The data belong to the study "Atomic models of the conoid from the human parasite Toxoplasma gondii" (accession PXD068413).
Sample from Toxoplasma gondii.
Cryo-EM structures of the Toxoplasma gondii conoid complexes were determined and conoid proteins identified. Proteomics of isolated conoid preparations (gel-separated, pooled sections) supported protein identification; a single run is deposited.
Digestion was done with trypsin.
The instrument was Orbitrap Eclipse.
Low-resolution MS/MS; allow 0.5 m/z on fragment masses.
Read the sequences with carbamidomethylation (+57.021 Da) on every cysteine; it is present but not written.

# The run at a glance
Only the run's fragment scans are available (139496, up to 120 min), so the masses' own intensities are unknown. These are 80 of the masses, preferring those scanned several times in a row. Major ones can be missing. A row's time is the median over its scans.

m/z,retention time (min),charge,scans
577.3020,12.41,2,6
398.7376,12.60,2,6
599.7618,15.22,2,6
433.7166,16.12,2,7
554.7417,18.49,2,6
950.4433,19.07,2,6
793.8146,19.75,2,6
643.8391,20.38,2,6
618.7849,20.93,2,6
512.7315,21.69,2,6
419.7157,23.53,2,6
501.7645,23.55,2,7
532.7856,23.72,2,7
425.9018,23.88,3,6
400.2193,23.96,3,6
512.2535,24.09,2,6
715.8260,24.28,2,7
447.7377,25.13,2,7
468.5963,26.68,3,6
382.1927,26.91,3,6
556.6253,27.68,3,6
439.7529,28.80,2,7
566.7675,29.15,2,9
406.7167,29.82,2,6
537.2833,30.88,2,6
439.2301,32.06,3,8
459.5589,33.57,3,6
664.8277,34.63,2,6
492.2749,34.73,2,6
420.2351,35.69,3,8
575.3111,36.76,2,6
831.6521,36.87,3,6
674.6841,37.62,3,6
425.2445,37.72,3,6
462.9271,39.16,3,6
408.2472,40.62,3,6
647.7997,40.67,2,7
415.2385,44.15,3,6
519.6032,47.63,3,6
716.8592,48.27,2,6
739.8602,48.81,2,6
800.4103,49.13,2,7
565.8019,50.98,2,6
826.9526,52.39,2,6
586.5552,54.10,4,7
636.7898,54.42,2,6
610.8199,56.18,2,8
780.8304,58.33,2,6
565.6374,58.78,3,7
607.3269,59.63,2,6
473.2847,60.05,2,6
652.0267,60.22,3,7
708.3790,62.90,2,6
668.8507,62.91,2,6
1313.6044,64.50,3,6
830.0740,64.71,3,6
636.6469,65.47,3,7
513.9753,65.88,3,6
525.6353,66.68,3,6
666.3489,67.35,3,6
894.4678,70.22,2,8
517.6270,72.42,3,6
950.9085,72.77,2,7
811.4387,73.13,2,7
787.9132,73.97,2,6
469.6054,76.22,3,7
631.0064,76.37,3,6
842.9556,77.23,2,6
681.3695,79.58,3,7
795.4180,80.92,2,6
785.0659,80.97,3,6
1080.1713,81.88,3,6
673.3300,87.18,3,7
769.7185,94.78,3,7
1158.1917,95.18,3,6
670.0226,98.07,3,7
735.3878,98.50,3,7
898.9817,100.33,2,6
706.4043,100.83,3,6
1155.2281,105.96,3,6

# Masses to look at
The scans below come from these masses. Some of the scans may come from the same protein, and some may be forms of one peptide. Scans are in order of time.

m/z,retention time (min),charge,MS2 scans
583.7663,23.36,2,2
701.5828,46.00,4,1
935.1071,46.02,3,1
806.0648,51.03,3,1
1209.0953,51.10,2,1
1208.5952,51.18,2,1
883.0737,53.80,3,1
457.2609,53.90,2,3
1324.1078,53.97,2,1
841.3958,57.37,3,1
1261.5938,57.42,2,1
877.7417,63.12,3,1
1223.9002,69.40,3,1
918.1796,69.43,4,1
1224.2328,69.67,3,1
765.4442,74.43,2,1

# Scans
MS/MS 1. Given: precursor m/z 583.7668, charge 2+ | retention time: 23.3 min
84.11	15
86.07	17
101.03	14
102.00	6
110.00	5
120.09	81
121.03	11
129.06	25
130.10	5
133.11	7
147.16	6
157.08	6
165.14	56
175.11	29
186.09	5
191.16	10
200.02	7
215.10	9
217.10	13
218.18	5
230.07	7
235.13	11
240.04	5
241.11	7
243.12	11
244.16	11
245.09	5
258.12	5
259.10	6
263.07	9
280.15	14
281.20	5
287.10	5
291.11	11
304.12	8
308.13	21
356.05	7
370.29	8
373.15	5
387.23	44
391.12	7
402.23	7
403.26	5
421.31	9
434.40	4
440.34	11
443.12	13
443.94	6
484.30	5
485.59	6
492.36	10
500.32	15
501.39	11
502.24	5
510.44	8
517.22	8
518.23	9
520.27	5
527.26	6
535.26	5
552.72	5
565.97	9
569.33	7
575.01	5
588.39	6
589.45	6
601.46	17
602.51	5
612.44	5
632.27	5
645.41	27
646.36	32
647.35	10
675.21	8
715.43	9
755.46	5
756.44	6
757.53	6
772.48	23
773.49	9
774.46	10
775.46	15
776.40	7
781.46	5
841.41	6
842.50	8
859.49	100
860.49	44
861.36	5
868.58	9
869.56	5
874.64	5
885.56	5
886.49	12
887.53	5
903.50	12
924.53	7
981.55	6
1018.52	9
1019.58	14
Interpretation: FCSGNTLPDR (99%)
Annotated peaks: 86.07 immonium L/I; 175.11 y1; 280.15 a2; 308.13 b2; 370.29 y3-NH3; 387.23 y3; 500.32 y4; 601.46 y5; 602.51 y5 isotope; 715.43 y6; 755.46 y7-NH3; 772.48 y7; 773.49 y7 isotope; 841.41 y8-H2O; 859.49 y8; 860.49 y8 isotope; 1019.58 y9

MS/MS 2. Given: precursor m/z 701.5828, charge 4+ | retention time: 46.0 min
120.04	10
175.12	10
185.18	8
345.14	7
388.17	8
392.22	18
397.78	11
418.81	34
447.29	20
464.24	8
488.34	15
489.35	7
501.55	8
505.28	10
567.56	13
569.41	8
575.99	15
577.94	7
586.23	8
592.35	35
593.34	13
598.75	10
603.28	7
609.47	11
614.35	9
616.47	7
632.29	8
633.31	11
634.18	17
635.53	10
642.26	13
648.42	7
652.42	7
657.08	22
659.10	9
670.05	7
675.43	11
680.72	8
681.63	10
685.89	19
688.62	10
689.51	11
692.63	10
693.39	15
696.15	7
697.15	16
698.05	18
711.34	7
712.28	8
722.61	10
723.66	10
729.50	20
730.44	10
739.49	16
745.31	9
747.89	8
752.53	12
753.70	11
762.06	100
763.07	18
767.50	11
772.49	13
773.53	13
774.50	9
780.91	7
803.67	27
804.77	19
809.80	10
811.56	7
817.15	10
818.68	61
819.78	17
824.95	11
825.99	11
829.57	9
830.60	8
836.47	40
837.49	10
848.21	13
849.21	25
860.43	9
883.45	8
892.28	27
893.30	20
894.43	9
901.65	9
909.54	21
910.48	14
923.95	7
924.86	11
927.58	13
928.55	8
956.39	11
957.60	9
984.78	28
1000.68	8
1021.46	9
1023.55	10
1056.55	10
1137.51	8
Interpretation: RIAFPGSPSSHQQELM[+15.9949]QGPM[+15.9949]SIGCR (99%)
Annotated peaks: 120.04 immonium F; 175.12 y1; 392.22 y3; 418.81 y7^2; 447.29 y8^2; 488.34 b4; 505.28 y4; 569.41 b11^2; 592.35 y5; 593.34 y5 isotope; 633.31 b12^2; 729.50 b7; 730.44 b7 isotope; 739.49 y6; 762.06 b14^2; 818.68 b15^2; 836.47 y7; 837.49 y7 isotope; 892.28 b16^2; 984.78 b18^2; 1021.46 y9

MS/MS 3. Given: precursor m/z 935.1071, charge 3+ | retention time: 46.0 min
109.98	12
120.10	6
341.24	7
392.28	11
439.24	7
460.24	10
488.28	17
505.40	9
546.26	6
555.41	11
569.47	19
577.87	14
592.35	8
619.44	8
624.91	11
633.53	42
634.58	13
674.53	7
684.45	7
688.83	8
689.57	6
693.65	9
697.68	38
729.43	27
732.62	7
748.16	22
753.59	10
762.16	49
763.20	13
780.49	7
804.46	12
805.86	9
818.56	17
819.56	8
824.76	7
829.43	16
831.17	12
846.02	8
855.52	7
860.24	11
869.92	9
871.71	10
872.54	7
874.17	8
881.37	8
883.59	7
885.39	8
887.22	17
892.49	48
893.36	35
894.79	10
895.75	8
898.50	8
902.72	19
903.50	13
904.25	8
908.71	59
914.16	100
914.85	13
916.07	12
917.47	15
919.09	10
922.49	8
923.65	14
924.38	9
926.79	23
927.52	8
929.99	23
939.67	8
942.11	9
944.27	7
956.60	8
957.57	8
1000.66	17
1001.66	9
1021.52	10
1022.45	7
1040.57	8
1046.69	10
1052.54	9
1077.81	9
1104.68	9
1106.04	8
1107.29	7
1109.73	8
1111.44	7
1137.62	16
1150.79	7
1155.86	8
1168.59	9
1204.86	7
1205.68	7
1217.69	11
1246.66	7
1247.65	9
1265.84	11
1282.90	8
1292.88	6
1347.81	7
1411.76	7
Same neutral mass as scan 2, at another charge and at about the same time. Recurring here: scan 2's b11^2, b12^2, b14^2, b15^2, y3, y4, y5 and y9.
Interpretation: RIAFPGSPSSHQQELM[+15.9949]QGPM[+15.9949]SIGCR (99%)
Annotated peaks: 109.98 immonium H; 120.10 immonium F; 341.24 b3; 392.28 y3; 488.28 b4; 505.40 y4; 569.47 b11^2; 592.35 y5; 633.53 b12^2; 697.68 b13^2; 729.43 b7; 762.16 b14^2; 818.56 b15^2; 902.72 y15^2; 1000.66 b10; 1001.66 b10 isotope; 1021.52 y9; 1022.45 y9 isotope; 1137.62 b11; 1168.59 y10; 1247.65 b12-H2O

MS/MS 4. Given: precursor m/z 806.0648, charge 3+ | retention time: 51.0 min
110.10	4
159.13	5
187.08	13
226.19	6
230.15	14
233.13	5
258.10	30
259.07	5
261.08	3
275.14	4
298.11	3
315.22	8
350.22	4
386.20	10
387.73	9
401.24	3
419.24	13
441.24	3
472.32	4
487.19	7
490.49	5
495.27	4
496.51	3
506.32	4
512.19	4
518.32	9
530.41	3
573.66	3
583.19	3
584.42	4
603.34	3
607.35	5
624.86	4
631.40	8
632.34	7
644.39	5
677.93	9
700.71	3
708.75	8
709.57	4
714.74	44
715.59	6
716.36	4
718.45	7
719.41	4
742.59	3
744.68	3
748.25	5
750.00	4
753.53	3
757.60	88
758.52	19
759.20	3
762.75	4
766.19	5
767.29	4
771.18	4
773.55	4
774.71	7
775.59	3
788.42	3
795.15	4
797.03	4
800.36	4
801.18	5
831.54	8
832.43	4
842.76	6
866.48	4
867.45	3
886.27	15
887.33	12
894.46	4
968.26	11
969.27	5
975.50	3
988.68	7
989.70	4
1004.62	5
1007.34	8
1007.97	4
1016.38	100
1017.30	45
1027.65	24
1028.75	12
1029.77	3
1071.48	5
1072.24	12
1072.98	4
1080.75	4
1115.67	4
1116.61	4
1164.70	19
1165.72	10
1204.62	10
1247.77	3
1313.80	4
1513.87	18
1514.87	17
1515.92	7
Interpretation: AWQPYSAVPHDHPVLSPSGTNR (98%)
Annotated peaks: 110.10 immonium H; 159.13 immonium W; 230.15 a2; 258.10 b2; 386.20 b3; 631.40 y6; 677.93 y19^3; 708.75 y13^2; 718.45 y7; 719.41 y7 isotope; 757.60 y14^2; 831.54 y8; 832.43 y8 isotope; 886.27 y17^2; 1016.38 y19^2; 1027.65 y10; 1028.75 y10 isotope; 1164.70 y11; 1165.72 y11 isotope; 1513.87 y14; 1514.87 y14 isotope

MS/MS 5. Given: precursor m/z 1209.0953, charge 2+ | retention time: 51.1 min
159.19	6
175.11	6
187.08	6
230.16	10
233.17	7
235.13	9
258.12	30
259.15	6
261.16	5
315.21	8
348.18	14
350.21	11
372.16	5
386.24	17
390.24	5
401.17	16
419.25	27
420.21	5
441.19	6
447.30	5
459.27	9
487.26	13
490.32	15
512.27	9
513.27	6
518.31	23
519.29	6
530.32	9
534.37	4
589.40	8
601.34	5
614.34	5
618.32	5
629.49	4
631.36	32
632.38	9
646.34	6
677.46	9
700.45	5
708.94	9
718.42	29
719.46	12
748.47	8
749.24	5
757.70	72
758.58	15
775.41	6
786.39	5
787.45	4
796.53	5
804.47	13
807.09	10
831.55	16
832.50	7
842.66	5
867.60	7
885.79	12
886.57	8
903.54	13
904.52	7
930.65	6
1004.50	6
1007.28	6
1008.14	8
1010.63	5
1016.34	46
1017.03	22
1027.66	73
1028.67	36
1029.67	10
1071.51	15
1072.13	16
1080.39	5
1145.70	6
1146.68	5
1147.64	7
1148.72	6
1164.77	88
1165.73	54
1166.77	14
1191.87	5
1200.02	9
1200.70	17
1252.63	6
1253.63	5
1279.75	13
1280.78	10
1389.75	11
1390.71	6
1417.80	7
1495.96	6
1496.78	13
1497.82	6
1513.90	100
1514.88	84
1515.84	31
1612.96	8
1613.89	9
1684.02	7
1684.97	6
Interpretation: AWQPYSAVPHDHPVLSPSGTNR selected as M+1 (99%)
Annotated peaks: 159.19 immonium W; 175.11 y1; 230.16 a2; 258.12 b2; 386.24 b3; 390.24 y3; 447.30 y4; 534.37 y5; 614.34 y6-NH3; 629.49 b5-NH3; 631.36 y6; 632.38 y6 isotope; 646.34 b5; 700.45 y7-H2O; 708.94 y13^2; 718.42 y7; 719.46 y7 isotope; 757.70 y14^2; 786.39 b7-H2O; 804.47 b7; 807.09 y15^2; 831.55 y8; 832.50 y8 isotope; 842.66 y16^2; 903.54 b8; 904.52 b8 isotope; 930.65 y9; 1010.63 y10-NH3; 1016.34 y19^2; 1027.66 y10; 1028.67 y10 isotope; 1147.64 y11-NH3; 1148.72 y11-NH3 isotope; 1164.77 y11; 1165.73 y11 isotope; 1252.63 b11; 1253.63 b11 isotope; 1279.75 y12; 1280.78 y12 isotope; 1389.75 b12; 1390.71 b12 isotope; 1495.96 y14-H2O; 1496.78 y14-NH3; 1497.82 y14-NH3 isotope; 1513.90 y14; 1514.88 y14 isotope; 1612.96 y15; 1613.89 y15 isotope; 1684.02 y16; 1684.97 y16 isotope

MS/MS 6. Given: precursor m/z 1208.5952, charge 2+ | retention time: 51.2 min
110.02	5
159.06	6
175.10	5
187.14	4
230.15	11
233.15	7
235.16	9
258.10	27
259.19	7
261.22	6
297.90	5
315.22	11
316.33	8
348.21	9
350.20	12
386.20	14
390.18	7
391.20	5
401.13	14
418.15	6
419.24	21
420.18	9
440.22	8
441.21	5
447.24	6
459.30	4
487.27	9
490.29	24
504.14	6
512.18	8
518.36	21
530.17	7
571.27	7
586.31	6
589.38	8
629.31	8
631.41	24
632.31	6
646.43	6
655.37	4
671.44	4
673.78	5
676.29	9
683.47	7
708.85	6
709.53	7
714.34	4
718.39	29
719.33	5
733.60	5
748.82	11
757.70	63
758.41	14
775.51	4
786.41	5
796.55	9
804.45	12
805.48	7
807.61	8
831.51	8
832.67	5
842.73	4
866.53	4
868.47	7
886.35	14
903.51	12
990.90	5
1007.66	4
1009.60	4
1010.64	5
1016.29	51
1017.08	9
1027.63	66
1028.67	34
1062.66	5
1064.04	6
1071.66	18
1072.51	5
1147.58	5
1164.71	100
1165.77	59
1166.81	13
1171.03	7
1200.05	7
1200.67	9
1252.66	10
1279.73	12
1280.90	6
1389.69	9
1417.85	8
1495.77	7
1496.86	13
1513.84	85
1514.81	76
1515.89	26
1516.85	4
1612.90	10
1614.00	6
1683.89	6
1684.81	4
Same neutral mass as scan 4, at another charge and at about the same time. Recurring here: scan 4's y6, y7, y8, y10, y11, y14, y14^2 and y19^2.
Interpretation: AWQPYSAVPHDHPVLSPSGTNR (99%)
Annotated peaks: 110.02 immonium H; 159.06 immonium W; 175.10 y1; 230.15 a2; 258.10 b2; 386.20 b3; 390.18 y3; 447.24 y4; 629.31 b5-NH3; 631.41 y6; 632.31 y6 isotope; 646.43 b5; 718.39 y7; 719.33 y7 isotope; 757.70 y14^2; 786.41 b7-H2O; 804.45 b7; 805.48 b7 isotope; 831.51 y8; 832.67 y8 isotope; 886.35 b8-NH3 or y17^2; 903.51 b8; 1009.60 y10-H2O; 1010.64 y10-NH3; 1016.29 y19^2; 1027.63 y10; 1028.67 y10 isotope; 1147.58 y11-NH3; 1164.71 y11; 1165.77 y11 isotope; 1252.66 b11; 1279.73 y12; 1280.90 y12 isotope; 1389.69 b12; 1495.77 y14-H2O; 1496.86 y14-NH3; 1513.84 y14; 1514.81 y14 isotope; 1612.90 y15; 1614.00 y15 isotope; 1683.89 y16; 1684.81 y16 isotope

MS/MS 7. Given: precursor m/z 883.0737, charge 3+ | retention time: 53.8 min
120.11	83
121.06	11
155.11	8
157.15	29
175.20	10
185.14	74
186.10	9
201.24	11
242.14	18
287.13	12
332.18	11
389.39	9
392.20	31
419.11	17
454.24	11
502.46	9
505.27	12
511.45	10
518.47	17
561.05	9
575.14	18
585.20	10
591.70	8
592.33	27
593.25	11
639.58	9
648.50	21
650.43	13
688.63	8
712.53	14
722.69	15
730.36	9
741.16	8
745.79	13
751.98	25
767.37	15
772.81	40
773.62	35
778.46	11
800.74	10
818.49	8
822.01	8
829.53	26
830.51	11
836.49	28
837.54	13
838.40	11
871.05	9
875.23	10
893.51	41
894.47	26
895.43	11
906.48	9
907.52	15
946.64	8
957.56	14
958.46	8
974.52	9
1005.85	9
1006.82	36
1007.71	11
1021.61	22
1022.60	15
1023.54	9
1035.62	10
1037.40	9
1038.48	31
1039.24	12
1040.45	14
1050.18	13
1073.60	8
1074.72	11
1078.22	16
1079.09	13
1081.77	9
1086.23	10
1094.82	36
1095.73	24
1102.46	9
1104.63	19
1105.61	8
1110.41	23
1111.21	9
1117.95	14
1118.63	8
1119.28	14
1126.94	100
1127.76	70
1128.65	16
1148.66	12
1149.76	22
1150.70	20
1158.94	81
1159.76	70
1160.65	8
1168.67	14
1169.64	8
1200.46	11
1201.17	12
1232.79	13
Against scan 3, the neutral mass is about 156.10 Da lighter. Shared peaks include scan 3's y3, y4, y5, y9 and y10. Moved by the same mass: scan 3's b3 to 185.14 (b2 here), b4 to 332.18 (b3 here).
Interpretation: IAFPGSPSSHQQELM[+15.9949]QGPM[+15.9949]SIGCR (99%)
Annotated peaks: 120.11 immonium F; 157.15 a2 or y1-H2O; 175.20 y1; 185.14 b2; 332.18 b3; 392.20 y3; 505.27 y4; 511.45 y9^2; 592.33 y5; 593.25 y5 isotope; 772.81 y21^3; 836.49 y7; 837.54 y7 isotope; 893.51 y8; 894.47 y8 isotope; 906.48 b17^2; 1021.61 y9; 1022.60 y9 isotope; 1081.77 y19^2; 1158.94 y21^2; 1168.67 y10; 1169.64 y10 isotope

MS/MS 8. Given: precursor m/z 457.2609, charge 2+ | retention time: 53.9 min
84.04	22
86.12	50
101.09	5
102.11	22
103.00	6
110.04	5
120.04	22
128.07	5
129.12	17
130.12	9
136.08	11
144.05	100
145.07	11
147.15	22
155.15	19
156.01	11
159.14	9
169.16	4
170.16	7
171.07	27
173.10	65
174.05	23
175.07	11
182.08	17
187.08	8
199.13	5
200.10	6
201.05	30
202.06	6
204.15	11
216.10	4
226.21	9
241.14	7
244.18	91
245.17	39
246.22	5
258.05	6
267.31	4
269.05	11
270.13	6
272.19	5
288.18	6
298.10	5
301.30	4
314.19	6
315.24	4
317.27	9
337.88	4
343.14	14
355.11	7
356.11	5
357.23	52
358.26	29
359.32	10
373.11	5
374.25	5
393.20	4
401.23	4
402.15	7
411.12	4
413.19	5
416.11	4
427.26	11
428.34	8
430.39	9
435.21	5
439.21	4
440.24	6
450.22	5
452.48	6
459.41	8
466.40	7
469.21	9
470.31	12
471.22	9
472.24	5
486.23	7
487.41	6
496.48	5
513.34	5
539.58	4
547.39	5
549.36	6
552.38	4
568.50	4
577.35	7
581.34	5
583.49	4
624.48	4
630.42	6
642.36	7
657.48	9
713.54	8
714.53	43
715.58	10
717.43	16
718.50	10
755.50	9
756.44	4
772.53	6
Interpretation: AEGWLLPK (99%)
Annotated peaks: 86.12 immonium L/I; 129.12 y1-H2O; 147.15 y1; 159.14 immonium W; 173.10 a2; 201.05 b2; 226.21 y2-H2O; 244.18 y2; 258.05 b3; 357.23 y3; 470.31 y4

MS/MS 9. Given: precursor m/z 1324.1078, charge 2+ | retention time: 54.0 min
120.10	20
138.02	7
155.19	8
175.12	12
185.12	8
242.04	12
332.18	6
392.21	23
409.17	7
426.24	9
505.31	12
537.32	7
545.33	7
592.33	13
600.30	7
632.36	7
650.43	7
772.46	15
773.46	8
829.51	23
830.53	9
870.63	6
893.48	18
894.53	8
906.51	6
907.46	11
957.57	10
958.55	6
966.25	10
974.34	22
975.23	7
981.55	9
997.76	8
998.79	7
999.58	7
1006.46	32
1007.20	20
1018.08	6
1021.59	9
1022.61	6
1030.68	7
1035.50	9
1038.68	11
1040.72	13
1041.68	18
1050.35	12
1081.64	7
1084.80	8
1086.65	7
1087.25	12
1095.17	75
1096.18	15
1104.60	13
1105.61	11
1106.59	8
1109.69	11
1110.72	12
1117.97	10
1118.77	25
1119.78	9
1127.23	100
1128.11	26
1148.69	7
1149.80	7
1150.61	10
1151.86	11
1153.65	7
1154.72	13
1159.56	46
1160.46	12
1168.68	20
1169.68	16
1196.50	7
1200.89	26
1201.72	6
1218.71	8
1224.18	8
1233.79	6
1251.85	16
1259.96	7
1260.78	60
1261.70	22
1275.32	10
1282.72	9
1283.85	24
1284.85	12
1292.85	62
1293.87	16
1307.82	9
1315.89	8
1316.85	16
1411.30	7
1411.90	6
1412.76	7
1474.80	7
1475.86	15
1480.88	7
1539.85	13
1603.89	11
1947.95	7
The same neutral mass as scan 7, in a different charge state and at about the same time. The peaks in common include that scan's b17^2, y1, y3, y4, y5, y8, y9 and y10.
Interpretation: IAFPGSPSSHQQELM[+15.9949]QGPM[+15.9949]SIGCR (90%)
Annotated peaks: 120.10 immonium F; 175.12 y1; 185.12 b2; 332.18 b3; 392.21 y3; 505.31 y4; 545.33 a6; 592.33 y5; 893.48 y8; 894.53 y8 isotope; 906.51 b17^2; 981.55 b10; 1021.59 y9; 1022.61 y9 isotope; 1109.69 b11; 1150.61 y10-H2O; 1168.68 y10; 1169.68 y10 isotope

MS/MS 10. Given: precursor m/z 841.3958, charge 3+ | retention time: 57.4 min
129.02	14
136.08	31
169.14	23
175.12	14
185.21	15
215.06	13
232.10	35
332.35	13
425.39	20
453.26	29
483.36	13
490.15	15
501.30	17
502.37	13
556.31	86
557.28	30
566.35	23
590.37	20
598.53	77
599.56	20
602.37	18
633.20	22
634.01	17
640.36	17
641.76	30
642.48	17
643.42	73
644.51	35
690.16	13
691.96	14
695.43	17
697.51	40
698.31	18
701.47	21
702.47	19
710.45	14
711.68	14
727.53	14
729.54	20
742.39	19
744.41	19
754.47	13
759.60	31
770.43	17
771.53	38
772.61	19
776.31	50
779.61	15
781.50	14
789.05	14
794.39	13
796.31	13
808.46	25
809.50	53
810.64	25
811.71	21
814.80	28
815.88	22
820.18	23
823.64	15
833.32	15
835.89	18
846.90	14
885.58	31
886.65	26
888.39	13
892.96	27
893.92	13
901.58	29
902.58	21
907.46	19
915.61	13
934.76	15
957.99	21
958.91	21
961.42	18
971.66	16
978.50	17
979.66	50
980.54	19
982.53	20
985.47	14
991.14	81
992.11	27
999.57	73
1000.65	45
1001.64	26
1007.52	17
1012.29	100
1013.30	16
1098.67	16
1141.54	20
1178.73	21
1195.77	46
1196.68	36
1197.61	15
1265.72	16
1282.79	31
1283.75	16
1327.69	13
Interpretation: LNDGTM[+15.9949]CVAYVSPVNNQSPAGVGR (99%)
Annotated peaks: 136.08 immonium Y; 175.12 y1; 232.10 y2; 501.30 b5; 556.31 y6; 557.28 y6 isotope; 598.53 y12^2; 643.42 y7; 644.51 y7 isotope; 754.47 y8-NH3; 771.53 y8; 772.61 y8 isotope; 808.46 b7 or y16^2; 885.58 y9; 907.46 b8; 961.42 b9-NH3; 978.50 b9; 982.53 y10-NH3; 999.57 y10; 1000.65 y10 isotope; 1098.67 y11; 1141.54 b10; 1195.77 y12; 1196.68 y12 isotope; 1265.72 y13-NH3; 1282.79 y13; 1283.75 y13 isotope; 1327.69 b12

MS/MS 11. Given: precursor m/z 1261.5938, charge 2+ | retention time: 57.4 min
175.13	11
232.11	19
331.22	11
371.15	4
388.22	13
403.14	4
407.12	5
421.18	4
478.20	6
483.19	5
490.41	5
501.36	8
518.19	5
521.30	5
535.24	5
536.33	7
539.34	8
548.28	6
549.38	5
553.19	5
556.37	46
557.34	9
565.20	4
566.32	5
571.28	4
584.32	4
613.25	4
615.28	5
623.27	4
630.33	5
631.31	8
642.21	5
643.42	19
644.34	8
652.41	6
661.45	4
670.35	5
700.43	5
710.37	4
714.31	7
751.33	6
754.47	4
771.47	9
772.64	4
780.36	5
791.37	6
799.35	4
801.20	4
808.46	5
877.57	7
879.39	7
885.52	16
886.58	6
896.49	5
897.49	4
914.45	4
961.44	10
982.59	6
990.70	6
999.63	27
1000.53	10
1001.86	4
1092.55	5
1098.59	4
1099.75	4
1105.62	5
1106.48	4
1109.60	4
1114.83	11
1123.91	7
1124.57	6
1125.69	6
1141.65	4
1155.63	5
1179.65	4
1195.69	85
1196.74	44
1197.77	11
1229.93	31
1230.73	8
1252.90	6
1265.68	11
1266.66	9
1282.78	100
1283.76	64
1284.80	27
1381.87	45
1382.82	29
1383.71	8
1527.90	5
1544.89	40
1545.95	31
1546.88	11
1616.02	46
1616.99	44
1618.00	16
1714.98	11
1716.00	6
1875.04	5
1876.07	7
Same neutral mass as scan 10, at another charge and at about the same time. Shared peaks include that scan's y6, y7, y8, y9, y10, y11, y12 and y13.
Interpretation: LNDGTM[+15.9949]CVAYVSPVNNQSPAGVGR (99%)
Annotated peaks: 175.13 y1; 232.11 y2; 331.22 y3; 388.22 y4; 483.19 b5-H2O; 501.36 b5; 539.34 y6-NH3; 556.37 y6; 557.34 y6 isotope; 630.33 b6-H2O; 631.31 b6-NH3; 643.42 y7; 644.34 y7 isotope; 754.47 y8-NH3; 771.47 y8; 772.64 y8 isotope; 780.36 a7; 791.37 b7-NH3; 879.39 a8; 885.52 y9; 886.58 y9 isotope; 961.44 b9-NH3; 982.59 y10-NH3; 999.63 y10; 1000.53 y10 isotope; 1098.59 y11; 1124.57 b10-NH3; 1141.65 b10; 1195.69 y12; 1196.74 y12 isotope; 1265.68 y13-NH3; 1266.66 y13-NH3 isotope; 1282.78 y13; 1283.76 y13 isotope; 1381.87 y14; 1382.82 y14 isotope; 1527.90 y15-NH3; 1544.89 y15; 1545.95 y15 isotope; 1616.02 y16; 1616.99 y16 isotope; 1714.98 y17; 1716.00 y17 isotope; 1875.04 y18; 1876.07 y18 isotope

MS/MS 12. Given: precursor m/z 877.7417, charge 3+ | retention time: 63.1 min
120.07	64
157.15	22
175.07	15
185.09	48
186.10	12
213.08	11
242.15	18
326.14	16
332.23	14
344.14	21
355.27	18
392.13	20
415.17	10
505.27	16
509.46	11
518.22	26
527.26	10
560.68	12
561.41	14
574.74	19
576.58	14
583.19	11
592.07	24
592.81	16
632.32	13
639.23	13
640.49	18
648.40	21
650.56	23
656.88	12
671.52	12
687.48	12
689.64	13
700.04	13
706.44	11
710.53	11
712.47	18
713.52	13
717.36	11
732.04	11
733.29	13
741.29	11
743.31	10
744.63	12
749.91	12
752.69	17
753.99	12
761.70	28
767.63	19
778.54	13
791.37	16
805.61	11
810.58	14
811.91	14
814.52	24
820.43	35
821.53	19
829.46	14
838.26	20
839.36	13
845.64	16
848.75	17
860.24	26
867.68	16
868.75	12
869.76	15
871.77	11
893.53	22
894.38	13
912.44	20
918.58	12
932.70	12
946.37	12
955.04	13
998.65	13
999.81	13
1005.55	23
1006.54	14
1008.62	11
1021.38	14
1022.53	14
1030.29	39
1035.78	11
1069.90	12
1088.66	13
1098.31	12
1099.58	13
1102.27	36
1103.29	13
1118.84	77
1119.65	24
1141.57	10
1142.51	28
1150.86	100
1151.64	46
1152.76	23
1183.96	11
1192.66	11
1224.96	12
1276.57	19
Against scan 7, the neutral mass is about 16.00 Da lighter. The peaks in common include that scan's b2, b3, y1, y3 and y4. Moved by the same mass, divided by the ion's charge: that scan's y7 to 820.43, y9 to 1005.55, y21^2 to 1150.86.
Interpretation: IAFPGSPSSHQQELM[+15.9949]QGPMSIGCR (95%); alternatively IAFPGSPSSHQQELMQGPM[+15.9949]SIGCR (5%)
Annotated peaks for the first candidate: 120.07 immonium F; 157.15 a2 or y1-H2O; 175.07 y1; 185.09 b2; 332.23 b3; 392.13 y3; 505.27 y4; 820.43 y7; 821.53 y7 isotope; 955.04 b18^2; 1005.55 y9; 1006.54 y9 isotope; 1030.29 y18^2; 1102.27 y20^2; 1150.86 y21^2

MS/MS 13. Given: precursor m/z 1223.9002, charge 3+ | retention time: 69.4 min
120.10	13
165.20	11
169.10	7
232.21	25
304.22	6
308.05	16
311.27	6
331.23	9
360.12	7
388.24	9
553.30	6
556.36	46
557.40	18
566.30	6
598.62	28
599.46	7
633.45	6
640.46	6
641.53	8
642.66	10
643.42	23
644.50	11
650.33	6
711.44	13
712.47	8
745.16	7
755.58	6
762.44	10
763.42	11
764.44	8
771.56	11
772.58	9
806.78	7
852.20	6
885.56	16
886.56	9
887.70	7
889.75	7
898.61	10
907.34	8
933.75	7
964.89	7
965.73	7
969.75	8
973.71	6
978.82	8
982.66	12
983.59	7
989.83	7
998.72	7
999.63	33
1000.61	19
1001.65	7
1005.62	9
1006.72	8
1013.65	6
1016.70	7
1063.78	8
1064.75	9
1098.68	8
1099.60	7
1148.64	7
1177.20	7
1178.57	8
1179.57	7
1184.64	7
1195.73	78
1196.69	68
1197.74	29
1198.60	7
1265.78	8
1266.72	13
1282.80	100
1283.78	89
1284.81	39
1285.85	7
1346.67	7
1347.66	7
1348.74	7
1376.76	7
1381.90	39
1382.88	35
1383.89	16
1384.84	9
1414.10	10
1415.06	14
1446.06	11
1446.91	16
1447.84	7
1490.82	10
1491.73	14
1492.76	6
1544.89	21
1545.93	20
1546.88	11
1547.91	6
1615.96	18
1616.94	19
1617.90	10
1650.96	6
Relative to scan 11, this peptide measures about 1147.51 Da heavier. Recurring here: scan 11's y9, y10, y11, y12, y13, y14, y15 and y16.
Interpretation: FCSGNTLPDRLNDGTM[+15.9949]CVAYVSPVNNQSPAGVGR (99%)
Annotated peaks: 120.10 immonium F; 232.21 y2; 331.23 y3; 388.24 y4; 556.36 y6; 557.40 y6 isotope; 566.30 b5; 598.62 y12^2; 643.42 y7; 644.50 y7 isotope; 650.33 b6-NH3; 762.44 b7-H2O; 763.42 b7-NH3; 771.56 y8; 885.56 y9; 886.56 y9 isotope; 898.61 b16^2; 978.82 b17^2; 982.66 y10-NH3; 983.59 y10-NH3 isotope; 999.63 y10; 1000.61 y10 isotope; 1063.78 b19^2; 1098.68 y11; 1099.60 y11 isotope; 1148.64 b10; 1195.73 y12; 1196.69 y12 isotope; 1265.78 y13-NH3; 1282.80 y13; 1283.78 y13 isotope; 1381.90 y14; 1382.88 y14 isotope; 1446.06 y27^2; 1490.82 b13; 1544.89 y15; 1545.93 y15 isotope; 1615.96 y16; 1616.94 y16 isotope

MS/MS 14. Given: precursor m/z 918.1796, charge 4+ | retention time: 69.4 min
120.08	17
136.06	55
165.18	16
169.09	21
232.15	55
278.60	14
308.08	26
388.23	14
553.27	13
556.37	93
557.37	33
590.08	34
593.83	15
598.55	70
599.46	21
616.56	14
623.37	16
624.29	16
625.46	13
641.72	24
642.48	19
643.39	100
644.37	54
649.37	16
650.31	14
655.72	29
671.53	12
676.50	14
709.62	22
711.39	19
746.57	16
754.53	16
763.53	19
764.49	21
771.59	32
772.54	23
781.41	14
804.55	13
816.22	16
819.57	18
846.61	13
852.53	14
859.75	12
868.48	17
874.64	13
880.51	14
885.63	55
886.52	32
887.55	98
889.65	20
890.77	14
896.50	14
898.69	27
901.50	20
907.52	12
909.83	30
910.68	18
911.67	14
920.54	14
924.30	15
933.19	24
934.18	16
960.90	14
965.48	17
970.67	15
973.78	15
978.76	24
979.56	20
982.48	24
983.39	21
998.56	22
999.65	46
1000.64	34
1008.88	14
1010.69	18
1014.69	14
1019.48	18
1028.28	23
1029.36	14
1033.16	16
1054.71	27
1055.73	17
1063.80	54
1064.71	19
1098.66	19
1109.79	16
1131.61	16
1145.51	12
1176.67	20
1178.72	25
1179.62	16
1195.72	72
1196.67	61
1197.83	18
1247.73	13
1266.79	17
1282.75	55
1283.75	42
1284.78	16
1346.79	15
Same neutral mass as scan 13, at another charge and at about the same time. Shared peaks include scan 13's y7, y8, y9, y10, y11, y12, y12^2 and y13.
Interpretation: FCSGNTLPDRLNDGTM[+15.9949]CVAYVSPVNNQSPAGVGR (90%)
Annotated peaks: 120.08 immonium F; 136.06 immonium Y; 232.15 y2; 308.08 b2; 388.23 y4; 556.37 y6; 557.37 y6 isotope; 598.55 y12^2; 643.39 y7; 644.37 y7 isotope; 649.37 b6-H2O; 771.59 y8; 868.48 y9-NH3; 885.63 y9; 886.52 y9 isotope; 898.69 b16^2; 978.76 b17^2; 999.65 y10; 1000.64 y10 isotope; 1028.28 b18^2; 1054.71 b19-H2O^2; 1063.80 b19^2; 1098.66 y11; 1131.61 b10-NH3; 1178.72 y12-NH3; 1179.62 y12-NH3 isotope; 1195.72 y12; 1196.67 y12 isotope; 1282.75 y13; 1283.75 y13 isotope

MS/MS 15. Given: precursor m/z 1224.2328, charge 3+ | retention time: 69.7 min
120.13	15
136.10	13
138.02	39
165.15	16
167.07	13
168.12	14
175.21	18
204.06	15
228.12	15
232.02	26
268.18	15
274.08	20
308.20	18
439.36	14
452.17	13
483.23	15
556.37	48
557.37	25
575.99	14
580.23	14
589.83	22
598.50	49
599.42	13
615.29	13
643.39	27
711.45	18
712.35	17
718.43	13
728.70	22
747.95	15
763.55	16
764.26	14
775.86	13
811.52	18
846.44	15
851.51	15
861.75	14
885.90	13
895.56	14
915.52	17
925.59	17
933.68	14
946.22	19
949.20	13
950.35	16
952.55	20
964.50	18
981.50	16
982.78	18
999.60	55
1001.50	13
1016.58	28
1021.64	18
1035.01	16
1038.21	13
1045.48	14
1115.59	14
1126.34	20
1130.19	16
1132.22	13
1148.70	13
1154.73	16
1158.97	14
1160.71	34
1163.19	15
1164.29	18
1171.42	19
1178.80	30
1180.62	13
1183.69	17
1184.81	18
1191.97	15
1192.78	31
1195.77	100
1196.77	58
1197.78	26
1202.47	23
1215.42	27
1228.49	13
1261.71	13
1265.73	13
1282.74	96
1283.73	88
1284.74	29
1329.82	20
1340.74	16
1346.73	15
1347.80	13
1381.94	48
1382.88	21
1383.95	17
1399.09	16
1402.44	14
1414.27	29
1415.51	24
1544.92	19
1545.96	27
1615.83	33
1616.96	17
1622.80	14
Interpretation: FCSGNTLPDRLNDGTM[+15.9949]CVAYVSPVNNQSPAGVGR selected as M+1 (80%); alternatively FCSGN[+0.9840]TLPDRLNDGTM[+15.9949]CVAYVSPVNNQSPAGVGR (5%); alternatively another sequence or form (15%)
Annotated peaks for the first candidate: 120.13 immonium F; 136.10 immonium Y; 175.21 y1; 308.20 b2; 452.17 b4; 556.37 y6; 598.50 y12^2; 643.39 y7; 964.50 a9 or y27^3; 999.60 y10; 1195.77 y12; 1196.77 y12 isotope; 1261.71 b11 or y24^2; 1265.73 y13-NH3; 1282.74 y13; 1283.73 y13 isotope; 1381.94 y14; 1382.88 y14 isotope; 1544.92 y15; 1615.83 y16; 1616.96 y16 isotope

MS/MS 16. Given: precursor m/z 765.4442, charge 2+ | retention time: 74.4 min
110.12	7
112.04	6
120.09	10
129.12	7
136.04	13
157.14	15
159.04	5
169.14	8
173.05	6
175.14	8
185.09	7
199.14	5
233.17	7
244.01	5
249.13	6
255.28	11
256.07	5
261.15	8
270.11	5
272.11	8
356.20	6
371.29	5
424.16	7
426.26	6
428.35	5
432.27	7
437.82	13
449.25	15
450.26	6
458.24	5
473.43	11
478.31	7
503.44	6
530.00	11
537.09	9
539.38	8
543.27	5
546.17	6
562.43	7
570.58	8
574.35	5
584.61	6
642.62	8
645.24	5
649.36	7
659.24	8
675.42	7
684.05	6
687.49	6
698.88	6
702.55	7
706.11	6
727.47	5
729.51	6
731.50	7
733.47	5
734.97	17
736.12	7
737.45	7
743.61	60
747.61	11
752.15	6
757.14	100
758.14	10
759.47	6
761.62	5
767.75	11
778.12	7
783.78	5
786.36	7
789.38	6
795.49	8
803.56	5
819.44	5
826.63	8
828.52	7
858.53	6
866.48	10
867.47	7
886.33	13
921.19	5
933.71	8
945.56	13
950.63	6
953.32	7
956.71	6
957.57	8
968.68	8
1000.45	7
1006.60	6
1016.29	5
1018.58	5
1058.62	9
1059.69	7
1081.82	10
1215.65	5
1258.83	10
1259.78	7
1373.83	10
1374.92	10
Interpretation: RYELAAVAALVTPR (99%)
Annotated peaks: 129.12 a1; 136.04 immonium Y; 157.14 y1-H2O; 175.14 y1; 255.28 y2-NH3; 356.20 y3-NH3; 432.27 b3-NH3; 437.82 b8^2; 449.25 b3; 450.26 b3 isotope; 473.43 b9^2; 530.00 b10^2; 562.43 b4; 727.47 y7; 786.36 b7-NH3; 803.56 b7; 826.63 y8; 945.56 b9; 950.63 y10-H2O; 968.68 y10; 1058.62 b10; 1059.69 b10 isotope; 1081.82 y11; 1258.83 b12; 1259.78 b12 isotope; 1373.83 y13; 1374.92 y13 isotope

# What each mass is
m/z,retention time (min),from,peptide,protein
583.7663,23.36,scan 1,FCSGNTLPDR,Protein kinase (A0A7J6K3F8)
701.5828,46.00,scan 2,RIAFPGSPSSHQQELM[+15.9949]QGPM[+15.9949]SIGCR,Protein kinase (A0A7J6K3F8)
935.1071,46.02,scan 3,RIAFPGSPSSHQQELM[+15.9949]QGPM[+15.9949]SIGCR,Protein kinase (A0A7J6K3F8)
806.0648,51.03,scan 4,AWQPYSAVPHDHPVLSPSGTNR,Protein kinase (A0A7J6K3F8)
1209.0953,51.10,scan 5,AWQPYSAVPHDHPVLSPSGTNR selected as M+1,Protein kinase (A0A7J6K3F8)
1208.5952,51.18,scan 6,AWQPYSAVPHDHPVLSPSGTNR,Protein kinase (A0A7J6K3F8)
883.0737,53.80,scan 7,IAFPGSPSSHQQELM[+15.9949]QGPM[+15.9949]SIGCR,Protein kinase (A0A7J6K3F8)
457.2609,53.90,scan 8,AEGWLLPK,Protein kinase (A0A7J6K3F8)
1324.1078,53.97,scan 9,IAFPGSPSSHQQELM[+15.9949]QGPM[+15.9949]SIGCR,Protein kinase (A0A7J6K3F8)
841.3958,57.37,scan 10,LNDGTM[+15.9949]CVAYVSPVNNQSPAGVGR,Protein kinase (A0A7J6K3F8)
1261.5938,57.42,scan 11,LNDGTM[+15.9949]CVAYVSPVNNQSPAGVGR,Protein kinase (A0A7J6K3F8)
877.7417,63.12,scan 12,IAFPGSPSSHQQELM[+15.9949]QGPMSIGCR (site uncertain),Protein kinase (A0A7J6K3F8)
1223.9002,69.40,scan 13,FCSGNTLPDRLNDGTM[+15.9949]CVAYVSPVNNQSPAGVGR,Protein kinase (A0A7J6K3F8)
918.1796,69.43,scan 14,FCSGNTLPDRLNDGTM[+15.9949]CVAYVSPVNNQSPAGVGR,Protein kinase (A0A7J6K3F8)
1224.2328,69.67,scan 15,FCSGNTLPDRLNDGTM[+15.9949]CVAYVSPVNNQSPAGVGR selected as M+1 (uncertain),Protein kinase (A0A7J6K3F8)
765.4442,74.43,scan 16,RYELAAVAALVTPR,Protein kinase (A0A7J6K3F8)

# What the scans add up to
- Scans 1, 2, 3, 4, 5, 6, 7, 8, 9, 10, 11, 12, 13, 14, 15 and 16: 8 peptides of Protein kinase (TGRH88_075390, A0A7J6K3F8). These scans cover residues 18-39, 146-170, 197-230, 254-261 and 272-285 of its 1318 residues.